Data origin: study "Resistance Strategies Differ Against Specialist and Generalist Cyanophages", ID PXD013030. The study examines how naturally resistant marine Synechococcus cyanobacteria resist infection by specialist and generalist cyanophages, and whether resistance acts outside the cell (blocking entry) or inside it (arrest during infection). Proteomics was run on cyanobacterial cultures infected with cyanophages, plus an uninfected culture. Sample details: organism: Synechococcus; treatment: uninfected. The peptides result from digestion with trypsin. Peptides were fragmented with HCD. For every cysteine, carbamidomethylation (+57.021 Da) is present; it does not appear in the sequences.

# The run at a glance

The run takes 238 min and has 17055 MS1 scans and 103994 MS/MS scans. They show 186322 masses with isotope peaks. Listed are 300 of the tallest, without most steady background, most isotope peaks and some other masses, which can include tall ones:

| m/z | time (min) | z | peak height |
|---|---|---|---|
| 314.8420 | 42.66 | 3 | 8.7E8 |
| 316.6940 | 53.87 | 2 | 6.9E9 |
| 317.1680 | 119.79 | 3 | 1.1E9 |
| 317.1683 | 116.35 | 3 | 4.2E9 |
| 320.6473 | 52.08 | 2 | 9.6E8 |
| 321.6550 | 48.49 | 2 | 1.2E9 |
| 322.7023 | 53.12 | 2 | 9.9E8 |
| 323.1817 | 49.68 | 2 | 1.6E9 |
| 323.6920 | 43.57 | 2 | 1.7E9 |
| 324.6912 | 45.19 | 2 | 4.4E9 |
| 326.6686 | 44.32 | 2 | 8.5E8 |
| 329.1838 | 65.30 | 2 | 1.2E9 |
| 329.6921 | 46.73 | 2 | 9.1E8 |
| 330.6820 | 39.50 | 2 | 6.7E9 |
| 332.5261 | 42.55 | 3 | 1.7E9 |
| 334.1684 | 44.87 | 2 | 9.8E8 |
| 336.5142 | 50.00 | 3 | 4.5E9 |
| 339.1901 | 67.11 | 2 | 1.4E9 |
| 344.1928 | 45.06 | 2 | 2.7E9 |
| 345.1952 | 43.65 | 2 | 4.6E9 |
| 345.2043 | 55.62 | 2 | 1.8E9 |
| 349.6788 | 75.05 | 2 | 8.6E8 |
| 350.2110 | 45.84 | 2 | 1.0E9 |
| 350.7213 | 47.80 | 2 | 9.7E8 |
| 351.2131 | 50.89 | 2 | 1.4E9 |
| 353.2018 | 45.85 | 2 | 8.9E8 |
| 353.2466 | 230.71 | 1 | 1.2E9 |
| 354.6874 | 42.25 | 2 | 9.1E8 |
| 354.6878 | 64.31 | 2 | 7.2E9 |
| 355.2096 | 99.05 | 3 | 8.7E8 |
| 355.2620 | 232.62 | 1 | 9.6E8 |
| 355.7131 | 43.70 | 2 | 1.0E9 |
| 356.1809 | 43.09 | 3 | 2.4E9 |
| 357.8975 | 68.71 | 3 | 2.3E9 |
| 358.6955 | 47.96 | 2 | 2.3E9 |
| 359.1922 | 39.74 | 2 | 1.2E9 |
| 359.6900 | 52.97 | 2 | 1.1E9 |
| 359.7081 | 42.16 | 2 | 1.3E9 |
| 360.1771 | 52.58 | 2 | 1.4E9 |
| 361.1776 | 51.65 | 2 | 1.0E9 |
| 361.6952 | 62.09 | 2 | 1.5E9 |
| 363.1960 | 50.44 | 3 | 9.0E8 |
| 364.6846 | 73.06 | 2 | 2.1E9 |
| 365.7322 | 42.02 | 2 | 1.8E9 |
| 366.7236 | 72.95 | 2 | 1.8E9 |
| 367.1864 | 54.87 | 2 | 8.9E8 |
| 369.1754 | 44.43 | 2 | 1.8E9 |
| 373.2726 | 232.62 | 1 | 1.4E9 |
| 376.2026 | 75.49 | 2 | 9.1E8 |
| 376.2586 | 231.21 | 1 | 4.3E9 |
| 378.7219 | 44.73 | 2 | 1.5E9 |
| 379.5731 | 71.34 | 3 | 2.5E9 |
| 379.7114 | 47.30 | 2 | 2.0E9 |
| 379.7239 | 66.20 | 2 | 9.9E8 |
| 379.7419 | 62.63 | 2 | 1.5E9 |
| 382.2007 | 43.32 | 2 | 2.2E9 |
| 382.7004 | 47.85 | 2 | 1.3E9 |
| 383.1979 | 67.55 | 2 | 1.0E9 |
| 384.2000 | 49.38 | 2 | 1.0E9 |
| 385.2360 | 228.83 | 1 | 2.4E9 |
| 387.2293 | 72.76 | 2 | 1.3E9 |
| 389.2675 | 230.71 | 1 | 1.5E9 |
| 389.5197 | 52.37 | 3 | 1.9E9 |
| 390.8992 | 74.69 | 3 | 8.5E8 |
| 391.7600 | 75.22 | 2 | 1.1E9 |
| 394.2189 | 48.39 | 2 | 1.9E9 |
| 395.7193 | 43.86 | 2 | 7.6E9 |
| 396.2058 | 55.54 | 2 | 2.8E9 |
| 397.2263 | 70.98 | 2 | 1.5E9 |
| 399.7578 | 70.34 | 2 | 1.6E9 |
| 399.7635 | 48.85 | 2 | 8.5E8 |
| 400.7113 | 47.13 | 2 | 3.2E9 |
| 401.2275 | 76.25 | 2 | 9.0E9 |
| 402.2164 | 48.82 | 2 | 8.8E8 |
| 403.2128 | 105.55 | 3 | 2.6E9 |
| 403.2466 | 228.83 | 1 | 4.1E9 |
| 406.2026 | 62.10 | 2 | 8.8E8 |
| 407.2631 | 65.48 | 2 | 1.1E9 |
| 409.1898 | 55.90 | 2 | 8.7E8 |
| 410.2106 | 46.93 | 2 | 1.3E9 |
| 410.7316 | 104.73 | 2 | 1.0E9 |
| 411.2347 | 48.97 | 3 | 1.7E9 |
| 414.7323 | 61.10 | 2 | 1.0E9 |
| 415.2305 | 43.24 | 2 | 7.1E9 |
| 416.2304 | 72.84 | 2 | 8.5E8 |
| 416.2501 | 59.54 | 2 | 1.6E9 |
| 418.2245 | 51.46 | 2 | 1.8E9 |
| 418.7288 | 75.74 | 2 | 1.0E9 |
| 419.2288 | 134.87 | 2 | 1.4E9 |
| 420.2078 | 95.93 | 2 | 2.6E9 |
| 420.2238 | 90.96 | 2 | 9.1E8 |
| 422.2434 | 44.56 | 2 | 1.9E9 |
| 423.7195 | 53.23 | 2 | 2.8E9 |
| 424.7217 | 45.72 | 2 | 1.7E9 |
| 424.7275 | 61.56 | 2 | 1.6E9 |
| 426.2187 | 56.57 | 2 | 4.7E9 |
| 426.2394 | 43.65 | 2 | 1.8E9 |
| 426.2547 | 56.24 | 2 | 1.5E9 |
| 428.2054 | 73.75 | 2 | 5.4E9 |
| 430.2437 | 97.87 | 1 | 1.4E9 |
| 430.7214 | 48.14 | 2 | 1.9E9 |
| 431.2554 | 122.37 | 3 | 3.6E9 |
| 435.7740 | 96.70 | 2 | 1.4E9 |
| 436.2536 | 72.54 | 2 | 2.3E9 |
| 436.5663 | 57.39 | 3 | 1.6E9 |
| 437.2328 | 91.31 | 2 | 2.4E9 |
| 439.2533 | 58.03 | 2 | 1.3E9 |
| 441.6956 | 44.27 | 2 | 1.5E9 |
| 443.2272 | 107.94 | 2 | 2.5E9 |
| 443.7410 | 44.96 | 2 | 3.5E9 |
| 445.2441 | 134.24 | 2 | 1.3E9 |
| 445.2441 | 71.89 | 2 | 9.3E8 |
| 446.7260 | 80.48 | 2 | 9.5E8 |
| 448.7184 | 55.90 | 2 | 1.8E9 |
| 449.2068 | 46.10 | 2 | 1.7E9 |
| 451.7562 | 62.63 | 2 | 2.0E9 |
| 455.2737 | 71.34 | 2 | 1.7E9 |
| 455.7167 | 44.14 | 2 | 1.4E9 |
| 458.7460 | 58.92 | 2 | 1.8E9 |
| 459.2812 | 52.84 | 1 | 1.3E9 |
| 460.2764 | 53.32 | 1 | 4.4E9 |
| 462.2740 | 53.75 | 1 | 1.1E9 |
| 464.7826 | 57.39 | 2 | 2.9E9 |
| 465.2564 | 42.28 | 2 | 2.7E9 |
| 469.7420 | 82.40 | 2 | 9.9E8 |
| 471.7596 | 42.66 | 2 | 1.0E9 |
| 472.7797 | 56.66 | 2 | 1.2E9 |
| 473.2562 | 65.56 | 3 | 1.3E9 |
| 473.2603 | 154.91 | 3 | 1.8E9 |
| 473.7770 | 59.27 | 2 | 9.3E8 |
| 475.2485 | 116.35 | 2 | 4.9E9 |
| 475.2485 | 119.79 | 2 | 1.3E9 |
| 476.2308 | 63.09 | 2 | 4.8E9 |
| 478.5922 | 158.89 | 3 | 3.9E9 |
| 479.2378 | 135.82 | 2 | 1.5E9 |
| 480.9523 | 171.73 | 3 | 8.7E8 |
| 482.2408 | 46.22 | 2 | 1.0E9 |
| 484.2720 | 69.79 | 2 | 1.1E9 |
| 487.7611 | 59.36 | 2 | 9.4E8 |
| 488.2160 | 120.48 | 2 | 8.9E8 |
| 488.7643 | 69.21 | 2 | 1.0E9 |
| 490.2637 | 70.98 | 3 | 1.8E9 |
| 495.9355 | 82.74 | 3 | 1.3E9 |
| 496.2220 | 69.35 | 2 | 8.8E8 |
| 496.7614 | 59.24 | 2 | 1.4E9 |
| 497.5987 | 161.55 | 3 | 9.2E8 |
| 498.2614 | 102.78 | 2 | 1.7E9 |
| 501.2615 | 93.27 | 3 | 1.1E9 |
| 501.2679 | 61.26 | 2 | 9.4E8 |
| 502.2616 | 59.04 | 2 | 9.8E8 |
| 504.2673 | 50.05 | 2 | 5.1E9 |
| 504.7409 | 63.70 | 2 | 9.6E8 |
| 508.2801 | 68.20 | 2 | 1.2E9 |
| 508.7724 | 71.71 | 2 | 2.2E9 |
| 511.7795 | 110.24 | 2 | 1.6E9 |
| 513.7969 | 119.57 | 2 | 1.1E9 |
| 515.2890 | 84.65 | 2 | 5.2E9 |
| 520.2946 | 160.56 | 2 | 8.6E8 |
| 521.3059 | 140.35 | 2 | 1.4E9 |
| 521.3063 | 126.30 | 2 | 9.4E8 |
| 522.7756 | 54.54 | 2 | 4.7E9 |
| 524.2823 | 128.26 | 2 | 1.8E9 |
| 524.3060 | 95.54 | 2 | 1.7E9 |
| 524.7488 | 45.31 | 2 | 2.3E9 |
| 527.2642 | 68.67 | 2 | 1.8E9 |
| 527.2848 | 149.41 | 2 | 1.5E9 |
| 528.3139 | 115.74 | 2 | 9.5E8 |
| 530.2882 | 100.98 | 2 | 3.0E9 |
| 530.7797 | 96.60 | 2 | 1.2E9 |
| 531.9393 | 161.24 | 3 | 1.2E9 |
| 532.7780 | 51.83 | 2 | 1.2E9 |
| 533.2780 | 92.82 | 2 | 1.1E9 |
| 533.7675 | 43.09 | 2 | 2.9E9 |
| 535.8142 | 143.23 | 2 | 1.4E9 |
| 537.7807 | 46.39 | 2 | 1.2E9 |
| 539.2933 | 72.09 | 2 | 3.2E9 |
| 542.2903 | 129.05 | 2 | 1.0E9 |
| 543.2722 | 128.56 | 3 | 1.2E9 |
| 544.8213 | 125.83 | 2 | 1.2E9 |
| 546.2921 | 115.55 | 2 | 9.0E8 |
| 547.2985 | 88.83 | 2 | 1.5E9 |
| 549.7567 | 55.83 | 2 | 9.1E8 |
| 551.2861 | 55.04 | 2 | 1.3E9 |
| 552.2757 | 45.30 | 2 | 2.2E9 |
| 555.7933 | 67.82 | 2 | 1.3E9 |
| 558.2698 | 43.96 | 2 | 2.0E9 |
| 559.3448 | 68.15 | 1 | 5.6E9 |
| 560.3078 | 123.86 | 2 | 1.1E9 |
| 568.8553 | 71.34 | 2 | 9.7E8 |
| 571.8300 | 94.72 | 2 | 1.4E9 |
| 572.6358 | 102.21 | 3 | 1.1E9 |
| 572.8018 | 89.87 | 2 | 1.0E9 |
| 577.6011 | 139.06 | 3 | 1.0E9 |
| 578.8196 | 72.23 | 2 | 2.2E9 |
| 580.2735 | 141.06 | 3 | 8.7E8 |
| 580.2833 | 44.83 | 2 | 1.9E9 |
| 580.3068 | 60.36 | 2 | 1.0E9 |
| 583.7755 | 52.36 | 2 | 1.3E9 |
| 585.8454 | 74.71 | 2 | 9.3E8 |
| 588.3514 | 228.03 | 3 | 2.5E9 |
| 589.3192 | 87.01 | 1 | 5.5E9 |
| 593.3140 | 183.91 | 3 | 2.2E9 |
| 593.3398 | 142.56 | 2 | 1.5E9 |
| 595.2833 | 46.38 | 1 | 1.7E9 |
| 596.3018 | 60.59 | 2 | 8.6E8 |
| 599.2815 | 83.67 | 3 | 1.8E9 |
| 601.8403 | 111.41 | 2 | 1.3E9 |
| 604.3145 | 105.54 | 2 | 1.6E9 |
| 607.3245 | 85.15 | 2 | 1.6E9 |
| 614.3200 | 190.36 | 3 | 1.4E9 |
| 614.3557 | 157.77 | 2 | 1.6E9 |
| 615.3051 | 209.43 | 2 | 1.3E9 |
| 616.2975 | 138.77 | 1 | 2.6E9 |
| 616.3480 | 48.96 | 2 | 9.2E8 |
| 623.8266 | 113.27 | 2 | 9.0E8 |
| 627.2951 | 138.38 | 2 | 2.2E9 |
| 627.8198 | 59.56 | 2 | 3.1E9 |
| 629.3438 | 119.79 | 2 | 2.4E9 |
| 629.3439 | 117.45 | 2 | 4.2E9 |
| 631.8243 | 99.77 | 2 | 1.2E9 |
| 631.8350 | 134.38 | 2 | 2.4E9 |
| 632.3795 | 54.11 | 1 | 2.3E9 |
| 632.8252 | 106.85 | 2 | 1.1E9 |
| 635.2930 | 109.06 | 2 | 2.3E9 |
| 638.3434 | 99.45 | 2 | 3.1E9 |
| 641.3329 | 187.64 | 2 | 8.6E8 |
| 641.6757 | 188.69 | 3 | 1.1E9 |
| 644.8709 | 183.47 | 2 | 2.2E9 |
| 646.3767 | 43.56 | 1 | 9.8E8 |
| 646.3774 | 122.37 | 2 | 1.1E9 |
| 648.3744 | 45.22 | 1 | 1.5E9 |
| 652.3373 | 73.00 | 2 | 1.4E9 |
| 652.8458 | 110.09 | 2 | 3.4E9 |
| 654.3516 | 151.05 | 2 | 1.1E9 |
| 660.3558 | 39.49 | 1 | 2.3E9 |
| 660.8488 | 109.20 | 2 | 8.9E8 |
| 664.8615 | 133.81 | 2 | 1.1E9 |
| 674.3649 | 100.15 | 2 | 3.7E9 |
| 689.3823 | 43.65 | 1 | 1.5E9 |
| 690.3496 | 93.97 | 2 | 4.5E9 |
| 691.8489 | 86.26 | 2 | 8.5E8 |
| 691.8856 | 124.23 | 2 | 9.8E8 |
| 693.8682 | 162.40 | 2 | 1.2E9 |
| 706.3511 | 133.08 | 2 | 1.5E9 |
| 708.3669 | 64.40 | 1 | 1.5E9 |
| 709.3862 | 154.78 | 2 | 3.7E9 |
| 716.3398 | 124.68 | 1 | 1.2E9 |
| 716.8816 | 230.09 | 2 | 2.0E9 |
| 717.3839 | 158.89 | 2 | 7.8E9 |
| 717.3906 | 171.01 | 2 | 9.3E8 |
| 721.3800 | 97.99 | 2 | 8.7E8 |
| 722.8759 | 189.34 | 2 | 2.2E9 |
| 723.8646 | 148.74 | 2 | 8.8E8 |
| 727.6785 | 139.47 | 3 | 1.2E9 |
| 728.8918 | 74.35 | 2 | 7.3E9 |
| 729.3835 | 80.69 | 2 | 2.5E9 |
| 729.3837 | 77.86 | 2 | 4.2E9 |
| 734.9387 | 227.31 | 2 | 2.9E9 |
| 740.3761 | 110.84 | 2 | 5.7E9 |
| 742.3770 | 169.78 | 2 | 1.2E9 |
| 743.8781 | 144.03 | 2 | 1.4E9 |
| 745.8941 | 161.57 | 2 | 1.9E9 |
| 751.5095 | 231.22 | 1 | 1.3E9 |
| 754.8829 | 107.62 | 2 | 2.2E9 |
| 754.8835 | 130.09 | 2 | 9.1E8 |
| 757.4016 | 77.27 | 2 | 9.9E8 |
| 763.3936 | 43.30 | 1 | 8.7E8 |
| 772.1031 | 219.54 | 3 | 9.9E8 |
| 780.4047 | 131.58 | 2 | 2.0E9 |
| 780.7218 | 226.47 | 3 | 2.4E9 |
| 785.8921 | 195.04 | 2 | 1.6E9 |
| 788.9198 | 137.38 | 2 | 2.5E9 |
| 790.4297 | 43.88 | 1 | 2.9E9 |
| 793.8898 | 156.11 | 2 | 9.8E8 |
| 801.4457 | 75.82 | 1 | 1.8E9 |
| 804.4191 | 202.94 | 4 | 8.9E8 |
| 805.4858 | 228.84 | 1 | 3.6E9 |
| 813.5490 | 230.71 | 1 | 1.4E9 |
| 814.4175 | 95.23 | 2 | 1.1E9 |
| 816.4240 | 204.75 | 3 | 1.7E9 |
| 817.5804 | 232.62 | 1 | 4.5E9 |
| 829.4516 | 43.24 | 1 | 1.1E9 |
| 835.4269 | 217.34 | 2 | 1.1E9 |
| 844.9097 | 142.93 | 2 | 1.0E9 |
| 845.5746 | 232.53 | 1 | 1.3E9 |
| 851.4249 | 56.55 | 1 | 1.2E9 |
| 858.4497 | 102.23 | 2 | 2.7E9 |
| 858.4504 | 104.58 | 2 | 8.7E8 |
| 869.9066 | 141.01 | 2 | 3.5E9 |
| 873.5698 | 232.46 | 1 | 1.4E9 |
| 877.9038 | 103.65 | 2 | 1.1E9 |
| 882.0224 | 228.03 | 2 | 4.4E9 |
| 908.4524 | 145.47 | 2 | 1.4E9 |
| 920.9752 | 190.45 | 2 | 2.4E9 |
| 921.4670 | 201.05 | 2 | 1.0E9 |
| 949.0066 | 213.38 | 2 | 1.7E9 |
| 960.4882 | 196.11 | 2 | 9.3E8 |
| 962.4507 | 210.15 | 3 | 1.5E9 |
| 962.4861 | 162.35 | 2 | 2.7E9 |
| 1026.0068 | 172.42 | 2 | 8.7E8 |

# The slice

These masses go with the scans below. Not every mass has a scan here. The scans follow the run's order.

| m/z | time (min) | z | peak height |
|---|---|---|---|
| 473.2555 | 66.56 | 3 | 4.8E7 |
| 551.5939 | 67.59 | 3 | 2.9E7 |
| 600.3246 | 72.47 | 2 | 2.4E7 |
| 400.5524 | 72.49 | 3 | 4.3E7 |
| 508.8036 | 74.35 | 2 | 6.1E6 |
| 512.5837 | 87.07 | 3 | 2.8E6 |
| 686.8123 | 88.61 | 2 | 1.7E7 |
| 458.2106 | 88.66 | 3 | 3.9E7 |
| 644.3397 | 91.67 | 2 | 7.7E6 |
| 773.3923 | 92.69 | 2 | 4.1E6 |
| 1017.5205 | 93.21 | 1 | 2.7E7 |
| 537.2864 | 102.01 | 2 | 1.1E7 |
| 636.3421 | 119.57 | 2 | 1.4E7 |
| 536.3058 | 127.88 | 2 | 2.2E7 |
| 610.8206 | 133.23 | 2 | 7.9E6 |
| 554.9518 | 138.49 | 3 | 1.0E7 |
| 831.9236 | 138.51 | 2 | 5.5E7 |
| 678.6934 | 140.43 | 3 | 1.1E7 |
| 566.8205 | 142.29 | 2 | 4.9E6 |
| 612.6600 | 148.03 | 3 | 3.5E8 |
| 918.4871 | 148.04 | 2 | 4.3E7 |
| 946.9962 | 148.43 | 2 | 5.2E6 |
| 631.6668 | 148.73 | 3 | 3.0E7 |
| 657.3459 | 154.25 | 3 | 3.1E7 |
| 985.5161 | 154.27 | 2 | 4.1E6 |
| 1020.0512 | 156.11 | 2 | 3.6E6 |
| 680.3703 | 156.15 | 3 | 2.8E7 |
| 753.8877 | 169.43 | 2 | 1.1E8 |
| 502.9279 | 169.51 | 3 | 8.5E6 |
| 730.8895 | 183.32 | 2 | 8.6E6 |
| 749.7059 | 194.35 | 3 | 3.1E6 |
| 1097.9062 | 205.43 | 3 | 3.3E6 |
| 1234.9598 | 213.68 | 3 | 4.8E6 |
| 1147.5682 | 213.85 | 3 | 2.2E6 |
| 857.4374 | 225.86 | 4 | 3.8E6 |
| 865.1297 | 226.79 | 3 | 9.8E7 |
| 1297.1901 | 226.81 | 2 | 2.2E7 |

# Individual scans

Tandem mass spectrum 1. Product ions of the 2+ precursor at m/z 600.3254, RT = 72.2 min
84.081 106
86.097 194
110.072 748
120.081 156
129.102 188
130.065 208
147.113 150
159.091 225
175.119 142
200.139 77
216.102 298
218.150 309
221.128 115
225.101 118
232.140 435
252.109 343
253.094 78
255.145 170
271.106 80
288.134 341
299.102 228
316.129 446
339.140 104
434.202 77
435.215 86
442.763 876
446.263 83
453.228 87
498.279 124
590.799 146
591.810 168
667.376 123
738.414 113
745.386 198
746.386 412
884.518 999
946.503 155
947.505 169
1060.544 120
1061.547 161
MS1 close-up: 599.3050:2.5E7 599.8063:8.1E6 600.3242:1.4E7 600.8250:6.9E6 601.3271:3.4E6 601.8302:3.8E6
What it could be:
1. WEPNKVVEAK (strong, 90%)
Identified fragments: 84.08 -> K-NH3 immonium; 129.10 -> y1-H2O; 147.11 -> y1; 159.09 -> W immonium; 200.14 -> y2-H2O; 218.15 -> y2; 288.13 -> a2; 316.13 -> b2; 442.76 -> y8++; 446.26 -> y4; 498.28 -> y9-H2O++; 591.81 -> precursor-NH3++; 667.38 -> internal-PNKVVE; 884.52 -> y8

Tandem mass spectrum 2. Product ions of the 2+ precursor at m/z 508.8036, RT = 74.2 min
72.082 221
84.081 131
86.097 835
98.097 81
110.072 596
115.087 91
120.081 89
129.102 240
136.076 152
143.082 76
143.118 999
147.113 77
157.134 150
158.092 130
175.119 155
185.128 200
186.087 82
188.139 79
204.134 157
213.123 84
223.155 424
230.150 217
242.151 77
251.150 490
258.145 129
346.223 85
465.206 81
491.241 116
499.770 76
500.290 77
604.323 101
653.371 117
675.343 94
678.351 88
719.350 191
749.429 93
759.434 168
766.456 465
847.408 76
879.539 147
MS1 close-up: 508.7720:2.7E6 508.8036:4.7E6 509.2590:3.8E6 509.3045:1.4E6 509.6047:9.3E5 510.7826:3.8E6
What it could be: unidentified

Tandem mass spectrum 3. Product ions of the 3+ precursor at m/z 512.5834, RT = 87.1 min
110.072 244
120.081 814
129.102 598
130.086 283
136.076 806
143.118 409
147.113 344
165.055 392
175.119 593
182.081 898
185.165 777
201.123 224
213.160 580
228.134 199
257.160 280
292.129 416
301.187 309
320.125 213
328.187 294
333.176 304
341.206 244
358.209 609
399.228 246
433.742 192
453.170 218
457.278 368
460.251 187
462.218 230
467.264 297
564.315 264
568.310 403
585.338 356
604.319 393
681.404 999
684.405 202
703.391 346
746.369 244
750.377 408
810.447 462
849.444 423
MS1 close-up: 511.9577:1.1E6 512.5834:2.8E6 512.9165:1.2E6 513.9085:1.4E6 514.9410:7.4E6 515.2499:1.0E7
What it could be:
1. NGKVEFDGNLEGEK (strong, 90%)
Identified fragments: 120.08 -> F immonium; 129.10 -> y1-H2O; 130.09 -> y1-NH3; 147.11 -> y1; 333.18 -> y3; 462.22 -> y4; 746.37 -> y7

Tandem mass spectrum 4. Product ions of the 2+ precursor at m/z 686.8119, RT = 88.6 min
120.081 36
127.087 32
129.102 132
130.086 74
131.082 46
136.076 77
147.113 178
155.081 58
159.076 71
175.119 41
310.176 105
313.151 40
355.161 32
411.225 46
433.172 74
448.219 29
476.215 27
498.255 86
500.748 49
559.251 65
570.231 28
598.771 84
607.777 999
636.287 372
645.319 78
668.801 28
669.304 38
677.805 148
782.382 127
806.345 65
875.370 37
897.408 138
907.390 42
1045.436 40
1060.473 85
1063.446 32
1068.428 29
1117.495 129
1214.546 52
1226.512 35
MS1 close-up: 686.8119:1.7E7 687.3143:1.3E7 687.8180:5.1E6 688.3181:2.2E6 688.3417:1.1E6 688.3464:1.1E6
What it could be:
1. TGPGYDHFSTYK (very strong, 99%)
Identified fragments: 120.08 -> F immonium; 127.09 -> internal-GP-CO; 129.10 -> y1-H2O; 130.09 -> y1-NH3; 131.08 -> a2; 136.08 -> Y immonium; 147.11 -> y1; 155.08 -> internal-GP; 159.08 -> b2; 310.18 -> y2; 313.15 -> b4; 411.23 -> y3; 433.17 -> internal-PGYD; 448.22 -> a5; 476.22 -> b5; 498.26 -> y4; 559.25 -> y9++; 570.23 -> internal-PGYDH; 598.77 -> y10-H2O++; 607.78 -> y10++; 636.29 -> y11++; 645.32 -> y5; 677.81 -> precursor-H2O++; 782.38 -> y6; 875.37 -> b8; 897.41 -> y7; 1045.44 -> b10-H2O; 1060.47 -> y8; 1063.45 -> b10; 1117.50 -> y9; 1214.55 -> y10; 1226.51 -> b11

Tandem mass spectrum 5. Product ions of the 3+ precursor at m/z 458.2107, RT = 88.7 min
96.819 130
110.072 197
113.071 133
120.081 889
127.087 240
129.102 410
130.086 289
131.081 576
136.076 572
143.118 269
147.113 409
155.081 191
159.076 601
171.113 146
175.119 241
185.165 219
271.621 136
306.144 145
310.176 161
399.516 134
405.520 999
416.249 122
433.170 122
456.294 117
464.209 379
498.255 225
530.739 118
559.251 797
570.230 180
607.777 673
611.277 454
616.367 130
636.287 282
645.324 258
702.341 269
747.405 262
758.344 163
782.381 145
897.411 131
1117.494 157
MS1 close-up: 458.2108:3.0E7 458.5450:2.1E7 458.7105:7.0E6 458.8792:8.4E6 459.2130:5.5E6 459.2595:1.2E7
The same neutral mass as scan 4, in a different charge state and at about the same time. The peaks in common include scan 4's y4, y5, y6, y7, y9, y9++, y10++ and y11++.
What it could be:
1. TGPGYDHFSTYK (very strong, 99%)
Identified fragments: 110.07 -> H immonium; 120.08 -> F immonium; 127.09 -> internal-GP-CO; 129.10 -> y1-H2O; 130.09 -> y1-NH3; 131.08 -> a2; 136.08 -> Y immonium; 147.11 -> y1; 155.08 -> internal-GP; 159.08 -> b2; 310.18 -> y2; 405.52 -> y10+++; 433.17 -> internal-PGYD; 498.26 -> y4; 530.74 -> y8++; 559.25 -> y9++; 570.23 -> internal-PGYDH; 607.78 -> y10++; 636.29 -> y11++; 645.32 -> y5; 782.38 -> y6; 897.41 -> y7; 1117.49 -> y9
Likely co-fragmented peptide: TGFFSSDR/2 at m/z 458.71, with 175.12 -> y1; 306.14 -> b3; 464.21 -> y4; 611.28 -> y5; 758.34 -> y6

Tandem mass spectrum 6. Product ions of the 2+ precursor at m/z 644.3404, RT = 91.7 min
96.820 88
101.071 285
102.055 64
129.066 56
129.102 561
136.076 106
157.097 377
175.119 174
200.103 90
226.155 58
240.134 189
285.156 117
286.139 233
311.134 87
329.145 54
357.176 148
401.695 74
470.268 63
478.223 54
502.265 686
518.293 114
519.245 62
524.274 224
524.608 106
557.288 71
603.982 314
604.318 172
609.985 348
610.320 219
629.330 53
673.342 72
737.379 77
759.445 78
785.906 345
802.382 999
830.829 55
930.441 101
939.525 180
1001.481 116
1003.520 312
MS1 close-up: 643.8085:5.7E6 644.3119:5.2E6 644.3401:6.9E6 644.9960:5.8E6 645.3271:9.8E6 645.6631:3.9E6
What it could be:
1. VGQPM(+15.99)QITIER (very strong, 99%)
Identified fragments: 101.07 -> Q immonium; 102.06 -> E immonium; 129.10 -> a2; 157.10 -> b2; 175.12 -> y1; 285.16 -> b3; 470.27 -> y8-CH4SO++; 502.27 -> y8++; 518.29 -> y4; 557.29 -> y9-H2O++; 939.53 -> y8-CH4SO; 1003.52 -> y8
Likely co-fragmented peptide: GVEAQPWTQDR/2 at m/z 643.81, with 286.14 -> b3; 357.18 -> b4; 802.38 -> y6; 930.44 -> y7; 1001.48 -> y8

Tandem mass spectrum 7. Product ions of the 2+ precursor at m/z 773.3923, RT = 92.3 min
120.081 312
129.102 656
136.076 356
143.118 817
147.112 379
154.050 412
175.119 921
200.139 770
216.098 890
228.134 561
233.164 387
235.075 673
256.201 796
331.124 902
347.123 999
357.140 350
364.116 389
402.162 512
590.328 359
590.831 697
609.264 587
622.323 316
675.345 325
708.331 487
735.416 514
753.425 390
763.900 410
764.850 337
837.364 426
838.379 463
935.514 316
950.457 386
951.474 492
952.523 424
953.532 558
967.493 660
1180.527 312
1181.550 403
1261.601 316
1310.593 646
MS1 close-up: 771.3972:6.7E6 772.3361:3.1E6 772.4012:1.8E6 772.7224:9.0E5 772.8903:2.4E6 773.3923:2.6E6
What it could be:
1. FIETSPHALTGTDR selected as M+1 (weak, 40%)
2. PVPGRVTMNMCRK (very weak, 30%)
3. something unlisted (very weak, 30%)
More than one sequence is compatible with the scan.
Identified fragments, assuming the first: 120.08 -> F immonium; 175.12 -> y1; 233.16 -> a2; 675.35 -> b6; 950.46 -> y9-NH3; 967.49 -> y9

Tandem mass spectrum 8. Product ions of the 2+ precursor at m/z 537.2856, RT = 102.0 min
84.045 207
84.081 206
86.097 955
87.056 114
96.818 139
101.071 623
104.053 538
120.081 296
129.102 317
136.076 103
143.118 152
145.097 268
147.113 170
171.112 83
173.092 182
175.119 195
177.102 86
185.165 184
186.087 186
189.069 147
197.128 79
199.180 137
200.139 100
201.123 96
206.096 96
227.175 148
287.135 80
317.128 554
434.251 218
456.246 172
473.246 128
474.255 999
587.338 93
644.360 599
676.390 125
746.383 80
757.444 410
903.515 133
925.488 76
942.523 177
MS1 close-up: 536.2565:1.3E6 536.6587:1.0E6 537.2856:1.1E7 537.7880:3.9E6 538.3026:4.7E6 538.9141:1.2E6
What it could be:
1. MGQLGIPTEK (very strong, 99%)
Identified fragments: 84.05 -> E-H2O immonium; 84.08 -> K-NH3 immonium; 86.10 -> L/I immonium; 101.07 -> Q immonium; 104.05 -> M immonium; 129.10 -> y1-H2O; 143.12 -> internal-LG-CO; 147.11 -> y1; 171.11 -> internal-LG; 186.09 -> internal-GQ; 189.07 -> b2; 317.13 -> b3; 434.25 -> y8-H2O++; 456.25 -> y4-H2O; 474.26 -> y4; 587.34 -> y5; 644.36 -> y6; 757.44 -> y7; 942.52 -> y9

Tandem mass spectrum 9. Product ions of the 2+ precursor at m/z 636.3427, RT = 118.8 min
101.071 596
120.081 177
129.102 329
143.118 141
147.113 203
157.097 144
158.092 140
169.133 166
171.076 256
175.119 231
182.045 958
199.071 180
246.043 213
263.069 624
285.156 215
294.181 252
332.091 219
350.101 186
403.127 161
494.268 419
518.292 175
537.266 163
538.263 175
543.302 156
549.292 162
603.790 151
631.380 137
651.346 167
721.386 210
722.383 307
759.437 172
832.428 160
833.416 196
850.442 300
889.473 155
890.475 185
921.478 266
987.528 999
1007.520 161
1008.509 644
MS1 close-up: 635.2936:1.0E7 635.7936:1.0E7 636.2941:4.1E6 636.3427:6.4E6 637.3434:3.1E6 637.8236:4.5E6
Against scan 6, this peptide measures about 16.00 Da lighter. The peaks in common include scan 6's b2, b3, y1 and y4. Shifted by that mass, divided by the ion's charge: scan 6's y8 to 987.53, y8++ to 494.27.
What it could be:
1. VGQPMQITIER (very strong, 99%)
Identified fragments: 101.07 -> Q immonium; 129.10 -> a2; 157.10 -> b2; 158.09 -> y1-NH3; 175.12 -> y1; 285.16 -> b3; 494.27 -> y8++; 518.29 -> y4; 549.29 -> y9-H2O++; 631.38 -> y5; 759.44 -> y6; 890.48 -> y7; 987.53 -> y8
Likely co-fragmented peptide: DM(+15.99)SAQALNEFK/2 at m/z 635.29, with 147.11 -> y1; 263.07 -> b2; 294.18 -> y2; 350.10 -> b3; 537.27 -> y4; 721.39 -> y6; 1007.52 -> y9

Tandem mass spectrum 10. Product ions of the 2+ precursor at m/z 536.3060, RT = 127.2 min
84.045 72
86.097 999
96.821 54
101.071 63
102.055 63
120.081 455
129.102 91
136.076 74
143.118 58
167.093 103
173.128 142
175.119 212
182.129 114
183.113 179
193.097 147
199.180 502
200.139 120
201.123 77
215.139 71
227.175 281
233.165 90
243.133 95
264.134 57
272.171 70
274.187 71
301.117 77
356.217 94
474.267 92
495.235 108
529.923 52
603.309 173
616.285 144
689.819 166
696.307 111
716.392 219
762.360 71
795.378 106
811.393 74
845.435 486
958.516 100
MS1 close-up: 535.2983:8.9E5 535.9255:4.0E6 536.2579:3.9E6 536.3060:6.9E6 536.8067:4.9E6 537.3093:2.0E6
What it could be:
1. ILEIEAEVR (very strong, 99%)
Identified fragments: 84.05 -> E-H2O immonium; 86.10 -> L/I immonium; 102.06 -> E immonium; 175.12 -> y1; 199.18 -> a2; 215.14 -> internal-LE-CO; 227.18 -> b2; 243.13 -> internal-LE; 274.19 -> y2; 356.22 -> b3; 474.27 -> y4; 603.31 -> y5; 716.39 -> y6; 845.44 -> y7; 958.52 -> y8

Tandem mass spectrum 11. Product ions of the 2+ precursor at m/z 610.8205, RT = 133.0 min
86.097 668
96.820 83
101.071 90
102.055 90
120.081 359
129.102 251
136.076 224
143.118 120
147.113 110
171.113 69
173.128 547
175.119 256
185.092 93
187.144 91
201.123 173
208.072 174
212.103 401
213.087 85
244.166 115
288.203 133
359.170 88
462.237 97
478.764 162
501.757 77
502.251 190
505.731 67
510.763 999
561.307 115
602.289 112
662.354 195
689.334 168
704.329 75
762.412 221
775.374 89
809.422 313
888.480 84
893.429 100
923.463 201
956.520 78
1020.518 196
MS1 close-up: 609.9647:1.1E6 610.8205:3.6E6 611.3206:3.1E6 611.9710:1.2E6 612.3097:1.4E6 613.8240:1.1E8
What it could be:
1. SIPNFTVM(+15.99)APK (very strong, 99%)
Identified fragments: 86.10 -> L/I immonium; 120.08 -> F immonium; 129.10 -> y1-H2O; 147.11 -> y1; 173.13 -> a2; 201.12 -> b2; 212.10 -> internal-PN; 244.17 -> y2; 359.17 -> internal-PNF; 462.24 -> y4; 478.76 -> y9-CH4SO++; 501.76 -> y9-H2O++; 502.25 -> y9-NH3++; 510.76 -> y9++; 561.31 -> y5; 662.35 -> y6; 809.42 -> y7; 923.46 -> y8; 956.52 -> y9-CH4SO; 1020.52 -> y9

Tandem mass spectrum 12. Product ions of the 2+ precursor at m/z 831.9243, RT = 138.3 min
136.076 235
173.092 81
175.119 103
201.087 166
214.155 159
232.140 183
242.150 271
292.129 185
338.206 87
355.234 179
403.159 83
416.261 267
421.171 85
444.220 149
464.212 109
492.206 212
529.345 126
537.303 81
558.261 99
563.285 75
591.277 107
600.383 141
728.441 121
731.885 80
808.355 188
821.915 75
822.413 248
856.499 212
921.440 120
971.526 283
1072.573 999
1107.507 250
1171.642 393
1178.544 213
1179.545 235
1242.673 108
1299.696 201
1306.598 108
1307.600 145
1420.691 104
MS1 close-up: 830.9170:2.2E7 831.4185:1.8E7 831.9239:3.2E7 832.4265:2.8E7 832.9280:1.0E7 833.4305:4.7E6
What it could be:
1. AEYGAVTDQQALGALR (very strong, 99%)
Identified fragments: 136.08 -> Y immonium; 173.09 -> a2; 175.12 -> y1; 201.09 -> b2; 292.13 -> internal-YGA; 403.16 -> b4-H2O; 416.26 -> y4; 421.17 -> b4; 464.21 -> a5; 492.21 -> b5; 529.35 -> y5; 563.29 -> a6; 591.28 -> b6; 600.38 -> y6; 728.44 -> y7; 731.89 -> y14++; 856.50 -> y8; 971.53 -> y9; 1072.57 -> y10; 1171.64 -> y11; 1242.67 -> y12; 1299.70 -> y13
Likely co-fragmented peptide: QLLQAGELSYNPDGR/2 at m/z 830.92, with 232.14 -> y2; 242.15 -> b2; 355.23 -> b3; 444.22 -> y4; 558.26 -> y5; 808.36 -> y7; 921.44 -> y8; 1107.51 -> y10; 1178.54 -> y11; 1306.60 -> y12

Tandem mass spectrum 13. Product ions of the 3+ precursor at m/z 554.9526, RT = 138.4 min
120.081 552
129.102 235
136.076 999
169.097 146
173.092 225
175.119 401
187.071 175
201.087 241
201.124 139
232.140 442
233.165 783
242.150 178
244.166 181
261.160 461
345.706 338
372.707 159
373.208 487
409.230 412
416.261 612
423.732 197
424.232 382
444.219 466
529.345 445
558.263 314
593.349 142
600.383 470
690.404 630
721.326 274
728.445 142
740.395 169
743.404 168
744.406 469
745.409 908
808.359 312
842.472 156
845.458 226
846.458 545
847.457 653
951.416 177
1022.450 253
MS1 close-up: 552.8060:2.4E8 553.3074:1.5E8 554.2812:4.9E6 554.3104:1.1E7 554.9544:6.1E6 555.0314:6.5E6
Same neutral mass as scan 12, at another charge and at about the same time. Recurring here: that scan's b2, y1, y4, y5, y6 and y7.
What it could be:
1. AEYGAVTDQQALGALR (strong, 90%)
Identified fragments: 136.08 -> Y immonium; 173.09 -> a2; 175.12 -> y1; 201.09 -> b2; 242.15 -> internal-ALG; 416.26 -> y4; 529.35 -> y5; 600.38 -> y6; 728.45 -> y7

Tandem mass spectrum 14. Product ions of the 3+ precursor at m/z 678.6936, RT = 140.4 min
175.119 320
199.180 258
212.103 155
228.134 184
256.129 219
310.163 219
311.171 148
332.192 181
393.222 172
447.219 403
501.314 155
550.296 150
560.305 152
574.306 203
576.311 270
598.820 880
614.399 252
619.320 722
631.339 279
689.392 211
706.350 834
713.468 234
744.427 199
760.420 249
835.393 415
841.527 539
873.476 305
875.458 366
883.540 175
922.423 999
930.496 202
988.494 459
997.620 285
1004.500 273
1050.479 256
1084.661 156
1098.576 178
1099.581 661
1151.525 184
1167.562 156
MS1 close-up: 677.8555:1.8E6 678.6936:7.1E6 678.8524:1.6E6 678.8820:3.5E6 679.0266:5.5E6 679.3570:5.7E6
What it could be:
1. ILKPGGVFATQSESPEAFR (strong, 90%)
Identified fragments: 175.12 -> y1; 199.18 -> a2; 212.10 -> internal-PGG; 310.16 -> y5++; 311.17 -> internal-PGGV; 393.22 -> y3; 619.32 -> y5; 706.35 -> y6; 835.39 -> y7; 883.54 -> b9; 922.42 -> y8; 1050.48 -> y9; 1151.53 -> y10

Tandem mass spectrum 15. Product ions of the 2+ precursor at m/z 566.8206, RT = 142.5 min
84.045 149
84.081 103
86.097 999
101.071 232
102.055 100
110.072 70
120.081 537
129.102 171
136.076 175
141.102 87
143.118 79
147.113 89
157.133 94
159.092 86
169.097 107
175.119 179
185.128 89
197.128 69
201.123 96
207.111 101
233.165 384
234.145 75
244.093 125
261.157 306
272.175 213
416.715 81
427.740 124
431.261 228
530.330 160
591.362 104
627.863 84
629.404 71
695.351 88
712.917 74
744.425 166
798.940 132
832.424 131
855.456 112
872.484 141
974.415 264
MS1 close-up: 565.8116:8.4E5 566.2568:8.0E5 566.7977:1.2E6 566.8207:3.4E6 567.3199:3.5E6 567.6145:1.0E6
What it could be:
1. (-17.03)-QPPHVLFVGR (weak, 45%)
2. something unlisted (weak, 55%)
Identified fragments: 84.05 -> a1; 86.10 -> L/I immonium; 101.07 -> Q immonium; 110.07 -> H immonium; 120.08 -> F immonium; 175.12 -> y1; 591.36 -> y5

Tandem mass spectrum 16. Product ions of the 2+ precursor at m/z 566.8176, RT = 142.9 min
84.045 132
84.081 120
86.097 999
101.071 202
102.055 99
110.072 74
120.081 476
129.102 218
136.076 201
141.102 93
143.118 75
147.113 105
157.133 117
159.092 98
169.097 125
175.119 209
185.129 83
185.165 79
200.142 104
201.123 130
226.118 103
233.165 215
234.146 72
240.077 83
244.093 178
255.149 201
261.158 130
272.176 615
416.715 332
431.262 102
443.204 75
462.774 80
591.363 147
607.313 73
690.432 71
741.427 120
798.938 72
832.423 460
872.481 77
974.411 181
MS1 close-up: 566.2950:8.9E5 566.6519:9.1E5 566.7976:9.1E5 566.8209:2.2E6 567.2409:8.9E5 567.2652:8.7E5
What it could be:
1. (-17.03)-QPPHVLFVGR (strong, 90%)
Identified fragments: 84.05 -> a1; 86.10 -> L/I immonium; 101.07 -> Q immonium; 110.07 -> H immonium; 120.08 -> F immonium; 175.12 -> y1; 443.20 -> b4; 462.77 -> y8++; 591.36 -> y5; 690.43 -> y6

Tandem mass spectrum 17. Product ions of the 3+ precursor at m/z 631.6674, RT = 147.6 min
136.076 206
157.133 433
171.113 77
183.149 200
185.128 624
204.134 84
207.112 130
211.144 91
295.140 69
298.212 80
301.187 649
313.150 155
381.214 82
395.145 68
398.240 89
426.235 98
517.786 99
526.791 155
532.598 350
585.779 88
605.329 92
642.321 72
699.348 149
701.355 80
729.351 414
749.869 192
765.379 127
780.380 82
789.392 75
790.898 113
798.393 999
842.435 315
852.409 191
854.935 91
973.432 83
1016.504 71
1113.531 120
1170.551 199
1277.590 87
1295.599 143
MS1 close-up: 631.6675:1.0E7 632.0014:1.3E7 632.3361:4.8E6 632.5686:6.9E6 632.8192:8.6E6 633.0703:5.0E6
What it could be: no confident match

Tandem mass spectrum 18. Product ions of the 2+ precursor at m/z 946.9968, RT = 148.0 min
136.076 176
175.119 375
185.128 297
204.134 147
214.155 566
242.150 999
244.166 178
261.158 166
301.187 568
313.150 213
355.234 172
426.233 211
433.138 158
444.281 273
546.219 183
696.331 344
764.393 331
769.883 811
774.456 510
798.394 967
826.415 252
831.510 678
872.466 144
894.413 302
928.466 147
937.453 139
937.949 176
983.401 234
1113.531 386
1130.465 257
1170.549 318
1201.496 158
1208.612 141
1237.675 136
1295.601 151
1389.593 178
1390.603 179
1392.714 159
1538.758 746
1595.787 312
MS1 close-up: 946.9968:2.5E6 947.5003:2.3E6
What it could be: not identified

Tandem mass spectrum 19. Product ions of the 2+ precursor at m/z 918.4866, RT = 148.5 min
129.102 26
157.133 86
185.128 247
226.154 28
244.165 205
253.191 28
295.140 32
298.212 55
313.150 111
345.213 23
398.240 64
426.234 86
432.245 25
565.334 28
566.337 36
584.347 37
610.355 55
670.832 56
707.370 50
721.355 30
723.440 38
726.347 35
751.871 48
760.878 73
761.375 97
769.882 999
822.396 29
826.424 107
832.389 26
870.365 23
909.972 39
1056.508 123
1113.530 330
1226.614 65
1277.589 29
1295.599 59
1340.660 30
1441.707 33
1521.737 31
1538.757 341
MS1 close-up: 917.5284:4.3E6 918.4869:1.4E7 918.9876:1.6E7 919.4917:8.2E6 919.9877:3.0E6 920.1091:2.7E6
What it could be:
1. ALIPTNIGPHDFQSTPK (very strong, 99%)
Identified fragments: 129.10 -> y1-H2O; 157.13 -> a2; 185.13 -> b2; 226.15 -> y2-H2O; 244.17 -> y2; 295.14 -> internal-PTN-H2O; 298.21 -> b3; 313.15 -> internal-PTN; 345.21 -> y3; 426.23 -> internal-IPTN; 432.25 -> y4; 610.36 -> b6; 670.83 -> y12++; 707.37 -> y6; 721.36 -> y13++; 723.44 -> b7; 760.88 -> y14-H2O++; 761.38 -> y14-NH3++; 769.88 -> y14++; 822.40 -> y7; 826.42 -> y15++; 909.97 -> precursor-NH3++; 1056.51 -> y9; 1113.53 -> y10; 1226.61 -> y11; 1340.66 -> y12; 1441.71 -> y13; 1521.74 -> y14-NH3; 1538.76 -> y14

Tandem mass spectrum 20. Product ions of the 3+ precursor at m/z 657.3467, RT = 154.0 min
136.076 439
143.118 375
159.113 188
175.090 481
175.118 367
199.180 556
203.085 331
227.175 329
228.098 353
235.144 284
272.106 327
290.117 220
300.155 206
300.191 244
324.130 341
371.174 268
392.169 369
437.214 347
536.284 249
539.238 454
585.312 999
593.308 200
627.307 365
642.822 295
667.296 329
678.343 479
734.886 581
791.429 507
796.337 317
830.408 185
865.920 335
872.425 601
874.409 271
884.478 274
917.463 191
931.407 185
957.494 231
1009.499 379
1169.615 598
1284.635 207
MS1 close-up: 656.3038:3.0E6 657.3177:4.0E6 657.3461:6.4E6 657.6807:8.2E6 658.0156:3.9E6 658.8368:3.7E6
What it could be:
1. AMSVILADPETLDRPVDK (strong, 90%)
Identified fragments: 175.09 -> a2; 199.18 -> internal-IL-CO; 203.09 -> b2; 227.18 -> internal-IL; 272.11 -> b3-H2O; 290.12 -> b3; 300.16 -> internal-LAD; 300.19 -> internal-SVI; 371.17 -> b4-H2O; 585.31 -> y10++; 642.82 -> y11++; 678.34 -> y12++; 734.89 -> y13++; 791.43 -> y14++; 884.48 -> y16++; 1009.50 -> b10-H2O; 1169.62 -> y10; 1284.64 -> y11

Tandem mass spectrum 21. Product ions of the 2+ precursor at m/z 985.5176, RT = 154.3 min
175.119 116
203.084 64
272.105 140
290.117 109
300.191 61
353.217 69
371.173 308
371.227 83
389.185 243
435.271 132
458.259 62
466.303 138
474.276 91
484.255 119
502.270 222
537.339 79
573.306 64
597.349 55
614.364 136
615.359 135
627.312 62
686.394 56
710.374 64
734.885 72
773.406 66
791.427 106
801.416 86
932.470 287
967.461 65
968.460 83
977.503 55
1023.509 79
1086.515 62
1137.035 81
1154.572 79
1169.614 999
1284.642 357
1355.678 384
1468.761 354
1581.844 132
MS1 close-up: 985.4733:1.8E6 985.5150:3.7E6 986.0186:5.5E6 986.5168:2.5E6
Same neutral mass as scan 20, in a different charge state and at about the same time. The peaks in common include scan 20's b2, b3, y10, y11, y13++ and y14++.
What it could be:
1. AMSVILADPETLDRPVDK (very strong, 99%)
Identified fragments: 203.08 -> b2; 272.11 -> b3-H2O; 290.12 -> b3; 300.19 -> internal-SVI; 371.17 -> b4-H2O; 389.19 -> b4; 458.26 -> y4; 474.28 -> a5; 484.26 -> b5-H2O; 502.27 -> b5; 614.36 -> y5; 615.36 -> b6; 686.39 -> b7; 734.89 -> y13++; 791.43 -> y14++; 801.42 -> b8; 1169.61 -> y10; 1284.64 -> y11; 1355.68 -> y12; 1468.76 -> y13; 1581.84 -> y14

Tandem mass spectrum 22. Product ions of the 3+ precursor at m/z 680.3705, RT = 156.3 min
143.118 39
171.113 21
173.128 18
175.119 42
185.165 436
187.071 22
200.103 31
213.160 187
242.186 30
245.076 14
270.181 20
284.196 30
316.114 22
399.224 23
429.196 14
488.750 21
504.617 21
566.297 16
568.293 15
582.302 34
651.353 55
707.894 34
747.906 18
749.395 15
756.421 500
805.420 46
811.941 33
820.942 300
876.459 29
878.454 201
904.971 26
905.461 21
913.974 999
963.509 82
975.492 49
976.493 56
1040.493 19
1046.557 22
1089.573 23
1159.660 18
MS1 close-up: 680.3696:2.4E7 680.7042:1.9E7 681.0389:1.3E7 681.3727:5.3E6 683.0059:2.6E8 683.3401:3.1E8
What it could be:
1. LVADEPLGLRPEMTASIAR (very strong, 99%)
Identified fragments: 143.12 -> internal-VA-CO; 171.11 -> internal-VA; 175.12 -> y1; 185.17 -> a2; 187.07 -> internal-AD; 213.16 -> b2; 245.08 -> internal-DE; 284.20 -> b3; 316.11 -> internal-ADE; 399.22 -> b4; 566.30 -> y10++; 651.35 -> y12++; 707.89 -> y13++; 747.91 -> y14-NH3++; 749.40 -> y7; 756.42 -> y14++; 811.94 -> y15-H2O++; 820.94 -> y15++; 904.97 -> y17-H2O++; 905.46 -> y17-NH3++; 913.97 -> y17++; 963.51 -> y18++; 975.49 -> y9; 976.49 -> y9 iso1

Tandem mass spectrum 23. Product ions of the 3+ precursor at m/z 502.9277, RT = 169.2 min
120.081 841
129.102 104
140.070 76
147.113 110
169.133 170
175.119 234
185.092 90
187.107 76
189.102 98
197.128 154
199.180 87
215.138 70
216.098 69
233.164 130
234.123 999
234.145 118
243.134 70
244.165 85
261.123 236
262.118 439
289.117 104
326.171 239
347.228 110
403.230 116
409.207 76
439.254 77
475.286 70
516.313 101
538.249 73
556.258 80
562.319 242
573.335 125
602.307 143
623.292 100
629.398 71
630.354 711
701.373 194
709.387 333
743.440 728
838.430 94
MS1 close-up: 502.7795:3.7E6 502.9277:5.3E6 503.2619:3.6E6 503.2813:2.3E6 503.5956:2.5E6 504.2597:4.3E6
What it could be:
1. ETPVELEFSQISK (very strong, 99%)
Identified fragments: 120.08 -> F immonium; 129.10 -> y1-H2O; 147.11 -> y1; 234.15 -> y2; 326.17 -> internal-PVE; 347.23 -> y3; 409.21 -> b4-H2O; 439.25 -> internal-PVEL; 475.29 -> y4; 538.25 -> b5-H2O; 556.26 -> b5; 562.32 -> y5; 709.39 -> y6; 838.43 -> y7

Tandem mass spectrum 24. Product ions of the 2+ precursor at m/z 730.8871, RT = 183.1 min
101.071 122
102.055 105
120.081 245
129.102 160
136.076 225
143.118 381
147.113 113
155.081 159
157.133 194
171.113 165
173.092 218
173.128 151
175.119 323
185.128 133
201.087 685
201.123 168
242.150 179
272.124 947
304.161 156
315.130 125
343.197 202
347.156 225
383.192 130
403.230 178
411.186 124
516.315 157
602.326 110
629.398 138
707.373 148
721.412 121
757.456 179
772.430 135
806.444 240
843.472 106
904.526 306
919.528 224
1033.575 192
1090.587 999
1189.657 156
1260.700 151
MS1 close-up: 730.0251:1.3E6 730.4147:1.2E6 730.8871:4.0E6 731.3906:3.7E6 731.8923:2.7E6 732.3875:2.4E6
What it could be:
1. AEAVGEFQLLVER (very strong, 99%)
Identified fragments: 101.07 -> Q immonium; 102.06 -> E immonium; 120.08 -> F immonium; 143.12 -> internal-AV-CO; 171.11 -> internal-AV; 173.09 -> a2; 175.12 -> y1; 201.09 -> b2; 242.15 -> internal-QL; 272.12 -> b3; 304.16 -> y2; 403.23 -> y3; 516.32 -> y4; 629.40 -> y5; 757.46 -> y6; 904.53 -> y7; 1033.58 -> y8; 1090.59 -> y9; 1189.66 -> y10; 1260.70 -> y11

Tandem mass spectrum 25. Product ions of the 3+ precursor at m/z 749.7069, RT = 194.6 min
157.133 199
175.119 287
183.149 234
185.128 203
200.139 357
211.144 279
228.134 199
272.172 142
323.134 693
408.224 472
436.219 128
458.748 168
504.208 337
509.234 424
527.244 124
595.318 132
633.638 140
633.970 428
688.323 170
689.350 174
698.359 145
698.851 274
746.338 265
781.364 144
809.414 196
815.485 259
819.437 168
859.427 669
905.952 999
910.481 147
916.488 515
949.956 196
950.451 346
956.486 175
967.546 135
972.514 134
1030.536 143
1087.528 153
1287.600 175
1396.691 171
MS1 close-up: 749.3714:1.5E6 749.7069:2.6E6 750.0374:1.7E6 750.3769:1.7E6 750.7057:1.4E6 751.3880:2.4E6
What it could be:
1. ALYPGSFDPLTNGHMDLIER selected as M+1 (very weak, 30%)
2. ALYPGSFDPLTN(+0.98)GHMDLIER (very weak, 30%)
3. something unlisted (weak, 40%)
Deamidation and a 13C precursor both add about 1 Da.
Identified fragments, assuming the first: 157.13 -> a2; 175.12 -> y1; 185.13 -> b2; 633.64 -> y17+++; 633.97 -> y17+++ iso1; 689.35 -> y12-H2O++; 698.36 -> y12++; 949.96 -> y17++; 950.45 -> y17++ iso1

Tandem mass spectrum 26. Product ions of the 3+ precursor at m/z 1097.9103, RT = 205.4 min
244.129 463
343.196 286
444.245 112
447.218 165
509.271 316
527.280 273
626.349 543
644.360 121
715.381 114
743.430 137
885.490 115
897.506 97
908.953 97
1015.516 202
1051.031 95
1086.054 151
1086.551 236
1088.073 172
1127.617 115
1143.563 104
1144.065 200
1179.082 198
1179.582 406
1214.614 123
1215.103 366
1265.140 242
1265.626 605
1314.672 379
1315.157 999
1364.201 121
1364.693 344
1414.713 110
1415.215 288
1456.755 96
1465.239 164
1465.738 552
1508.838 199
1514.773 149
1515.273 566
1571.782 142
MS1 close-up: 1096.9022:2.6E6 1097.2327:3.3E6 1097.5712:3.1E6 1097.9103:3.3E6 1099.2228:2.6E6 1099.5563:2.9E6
What it could be: unidentified

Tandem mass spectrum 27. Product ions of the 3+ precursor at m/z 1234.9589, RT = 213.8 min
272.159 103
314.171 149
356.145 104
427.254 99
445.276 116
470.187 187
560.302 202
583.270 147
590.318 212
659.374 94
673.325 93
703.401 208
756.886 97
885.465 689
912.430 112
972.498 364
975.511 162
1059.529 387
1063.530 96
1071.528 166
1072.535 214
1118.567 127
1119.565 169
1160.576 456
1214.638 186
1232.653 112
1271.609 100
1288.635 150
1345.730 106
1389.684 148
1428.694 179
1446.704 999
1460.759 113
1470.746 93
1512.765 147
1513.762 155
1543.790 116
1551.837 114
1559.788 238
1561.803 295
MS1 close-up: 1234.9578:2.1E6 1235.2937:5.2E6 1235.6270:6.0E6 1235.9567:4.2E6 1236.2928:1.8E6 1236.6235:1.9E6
What it could be:
1. LAELYLGSQGSILDTPEENLIGTQTSSPEVDNLAK (very strong, 99%)
Identified fragments: 272.16 -> internal-IGT; 314.17 -> b3; 356.15 -> internal-PEE; 427.25 -> b4; 445.28 -> y4; 470.19 -> internal-PEEN; 560.30 -> y5; 583.27 -> internal-PEENL; 590.32 -> b5; 659.37 -> y6; 703.40 -> b6; 885.47 -> y8; 972.50 -> y9; 975.51 -> b9; 1059.53 -> y10; 1071.53 -> y20++; 1119.57 -> b11; 1160.58 -> y11; 1214.64 -> b12-H2O; 1232.65 -> b12; 1271.61 -> y12-NH3; 1288.64 -> y12; 1345.73 -> b13; 1389.68 -> y13; 1428.69 -> y27++; 1446.70 -> y14; 1460.76 -> b14; 1543.79 -> b15-H2O; 1559.79 -> y15; 1561.80 -> b15

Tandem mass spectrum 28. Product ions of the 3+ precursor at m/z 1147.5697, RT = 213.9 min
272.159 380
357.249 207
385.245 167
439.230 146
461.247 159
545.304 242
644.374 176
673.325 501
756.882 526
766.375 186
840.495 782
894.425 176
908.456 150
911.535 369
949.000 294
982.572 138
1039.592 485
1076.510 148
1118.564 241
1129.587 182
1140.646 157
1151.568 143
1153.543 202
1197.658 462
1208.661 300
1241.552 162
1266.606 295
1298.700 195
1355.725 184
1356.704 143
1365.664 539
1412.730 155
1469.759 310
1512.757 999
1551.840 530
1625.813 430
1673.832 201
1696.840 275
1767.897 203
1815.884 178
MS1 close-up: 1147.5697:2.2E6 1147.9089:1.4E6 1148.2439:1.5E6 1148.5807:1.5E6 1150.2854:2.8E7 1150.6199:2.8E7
What it could be:
1. TDLHDALQGSDLVFIAAGM(+15.99)GGGTGTGAAPVVAEVAR (very strong, 98%)
Identified fragments: 545.30 -> y5; 644.37 -> y6; 756.88 -> b14++; 766.38 -> b7; 840.50 -> y8; 894.43 -> b8; 908.46 -> y21++; 911.54 -> y9; 982.57 -> y10; 1039.59 -> y11; 1140.65 -> y12; 1197.66 -> y13; 1266.61 -> b12; 1298.70 -> y14; 1355.73 -> y15; 1365.66 -> b13; 1412.73 -> y16; 1469.76 -> y17; 1512.76 -> b14; 1625.81 -> b15; 1673.83 -> y19; 1696.84 -> b16; 1767.90 -> b17; 1815.88 -> y21

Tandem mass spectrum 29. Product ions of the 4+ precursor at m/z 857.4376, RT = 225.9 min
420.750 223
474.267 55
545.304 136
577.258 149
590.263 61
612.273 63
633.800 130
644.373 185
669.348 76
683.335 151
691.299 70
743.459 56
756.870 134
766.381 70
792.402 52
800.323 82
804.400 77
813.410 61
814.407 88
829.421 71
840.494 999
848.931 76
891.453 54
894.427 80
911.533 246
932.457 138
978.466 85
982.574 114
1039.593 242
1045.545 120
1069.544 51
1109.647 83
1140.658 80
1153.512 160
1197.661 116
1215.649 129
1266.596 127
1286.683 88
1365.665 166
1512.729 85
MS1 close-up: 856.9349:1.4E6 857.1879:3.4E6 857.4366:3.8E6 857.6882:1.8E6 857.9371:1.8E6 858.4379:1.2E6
What it could be:
1. TDLHDALQGSDLVFIAAGMGGGTGTGAAPVVAEVAR selected as M+2 (very strong, 99%)
Identified fragments: 420.75 -> y8++; 474.27 -> y4; 545.30 -> y5; 577.26 -> b11++; 633.80 -> b12++; 644.37 -> y6; 683.34 -> b13++; 756.87 -> b14++; 766.38 -> b7; 792.40 -> y18-NH3++; 804.40 -> b15-H2O++; 813.41 -> b15++; 829.42 -> y19++; 840.49 -> y8; 848.93 -> b16++; 891.45 -> y21-H2O++; 894.43 -> b8; 911.53 -> y9; 982.57 -> y10; 1039.59 -> y11; 1153.51 -> b11; 1197.66 -> y13; 1266.60 -> b12; 1365.67 -> b13; 1512.73 -> b14

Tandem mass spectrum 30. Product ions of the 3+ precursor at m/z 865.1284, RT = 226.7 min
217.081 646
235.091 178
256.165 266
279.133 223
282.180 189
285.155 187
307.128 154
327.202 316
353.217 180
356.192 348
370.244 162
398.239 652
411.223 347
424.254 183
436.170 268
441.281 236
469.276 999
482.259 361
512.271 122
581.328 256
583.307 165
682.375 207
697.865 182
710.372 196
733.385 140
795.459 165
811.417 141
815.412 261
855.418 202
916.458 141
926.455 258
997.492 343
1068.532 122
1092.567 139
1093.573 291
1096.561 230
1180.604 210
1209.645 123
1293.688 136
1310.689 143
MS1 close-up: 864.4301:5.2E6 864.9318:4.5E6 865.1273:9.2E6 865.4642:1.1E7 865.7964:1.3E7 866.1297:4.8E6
What it could be:
1. AALAAAPAGQTLATDAAVLTPALEAVES (strong, 90%)
Identified fragments: 217.08 -> y2-H2O; 235.09 -> y2; 256.17 -> b3; 282.18 -> internal-PAL; 327.20 -> b4; 370.24 -> a5; 398.24 -> b5; 411.22 -> internal-PALE; 441.28 -> a6; 469.28 -> b6; 482.26 -> internal-PALEA; 581.33 -> internal-PALEAV; 815.41 -> y8; 916.46 -> y9

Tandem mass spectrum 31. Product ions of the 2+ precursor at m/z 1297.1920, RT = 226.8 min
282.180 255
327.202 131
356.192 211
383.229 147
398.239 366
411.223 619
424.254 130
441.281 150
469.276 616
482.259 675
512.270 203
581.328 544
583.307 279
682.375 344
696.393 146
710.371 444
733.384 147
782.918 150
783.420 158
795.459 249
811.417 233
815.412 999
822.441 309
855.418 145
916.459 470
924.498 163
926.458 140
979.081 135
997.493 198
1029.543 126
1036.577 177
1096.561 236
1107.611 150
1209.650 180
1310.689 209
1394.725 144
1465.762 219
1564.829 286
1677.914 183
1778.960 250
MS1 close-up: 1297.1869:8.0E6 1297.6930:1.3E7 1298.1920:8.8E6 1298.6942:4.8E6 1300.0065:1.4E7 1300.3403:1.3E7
The same neutral mass as scan 30, in a different charge state and at about the same time. The peaks in common include that scan's b4, b5, b6, y8 and y9.
What it could be:
1. AALAAAPAGQTLATDAAVLTPALEAVES (strong, 90%)
Identified fragments: 282.18 -> internal-PAL; 327.20 -> b4; 383.23 -> internal-LTPA; 398.24 -> b5; 411.22 -> internal-PALE; 441.28 -> a6; 469.28 -> b6; 482.26 -> internal-PALEA; 581.33 -> internal-PALEAV; 815.41 -> y8; 822.44 -> b10; 916.46 -> y9; 1029.54 -> y10; 1036.58 -> b12; 1107.61 -> b13; 1394.73 -> b16; 1465.76 -> b17; 1564.83 -> b18; 1677.91 -> b19; 1778.96 -> b20

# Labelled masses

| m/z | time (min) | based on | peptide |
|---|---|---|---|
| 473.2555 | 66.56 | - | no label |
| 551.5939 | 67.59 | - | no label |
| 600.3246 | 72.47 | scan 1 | WEPNKVVEAK |
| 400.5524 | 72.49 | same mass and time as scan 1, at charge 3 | WEPNKVVEAK |
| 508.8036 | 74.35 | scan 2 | no label |
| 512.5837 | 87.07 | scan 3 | NGKVEFDGNLEGEK |
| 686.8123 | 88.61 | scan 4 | TGPGYDHFSTYK |
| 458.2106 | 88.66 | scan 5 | TGPGYDHFSTYK |
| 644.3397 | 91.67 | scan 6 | VGQPM(+15.99)QITIER |
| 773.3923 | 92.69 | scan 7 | FIETSPHALTGTDR selected as M+1 (only a guess) |
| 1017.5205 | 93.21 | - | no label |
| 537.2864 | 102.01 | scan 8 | MGQLGIPTEK |
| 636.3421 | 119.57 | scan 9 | VGQPMQITIER |
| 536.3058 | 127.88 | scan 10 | ILEIEAEVR |
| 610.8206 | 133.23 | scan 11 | SIPNFTVM(+15.99)APK |
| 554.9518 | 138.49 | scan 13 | AEYGAVTDQQALGALR |
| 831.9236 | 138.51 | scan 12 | AEYGAVTDQQALGALR |
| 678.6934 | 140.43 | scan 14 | ILKPGGVFATQSESPEAFR |
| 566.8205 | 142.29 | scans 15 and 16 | (-17.03)-QPPHVLFVGR |
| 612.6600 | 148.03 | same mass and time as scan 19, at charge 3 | ALIPTNIGPHDFQSTPK |
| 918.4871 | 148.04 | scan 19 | ALIPTNIGPHDFQSTPK |
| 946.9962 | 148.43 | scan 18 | no label |
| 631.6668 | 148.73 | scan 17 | no label |
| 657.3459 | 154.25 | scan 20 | AMSVILADPETLDRPVDK |
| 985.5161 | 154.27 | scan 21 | AMSVILADPETLDRPVDK |
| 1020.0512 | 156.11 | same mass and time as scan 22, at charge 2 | LVADEPLGLRPEMTASIAR |
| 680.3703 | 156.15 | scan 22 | LVADEPLGLRPEMTASIAR |
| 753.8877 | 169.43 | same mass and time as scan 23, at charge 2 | ETPVELEFSQISK |
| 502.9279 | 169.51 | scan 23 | ETPVELEFSQISK |
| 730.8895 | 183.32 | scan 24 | AEAVGEFQLLVER |
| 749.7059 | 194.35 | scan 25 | ALYPGSFDPLTNGHMDLIER selected as M+1 (only a guess) |
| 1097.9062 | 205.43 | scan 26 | no label |
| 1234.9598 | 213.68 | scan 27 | LAELYLGSQGSILDTPEENLIGTQTSSPEVDNLAK |
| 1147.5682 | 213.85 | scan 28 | TDLHDALQGSDLVFIAAGM(+15.99)GGGTGTGAAPVVAEVAR |
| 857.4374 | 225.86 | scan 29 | TDLHDALQGSDLVFIAAGMGGGTGTGAAPVVAEVAR selected as M+2 |
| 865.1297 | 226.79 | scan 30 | AALAAAPAGQTLATDAAVLTPALEAVES |
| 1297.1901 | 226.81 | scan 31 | AALAAAPAGQTLATDAAVLTPALEAVES |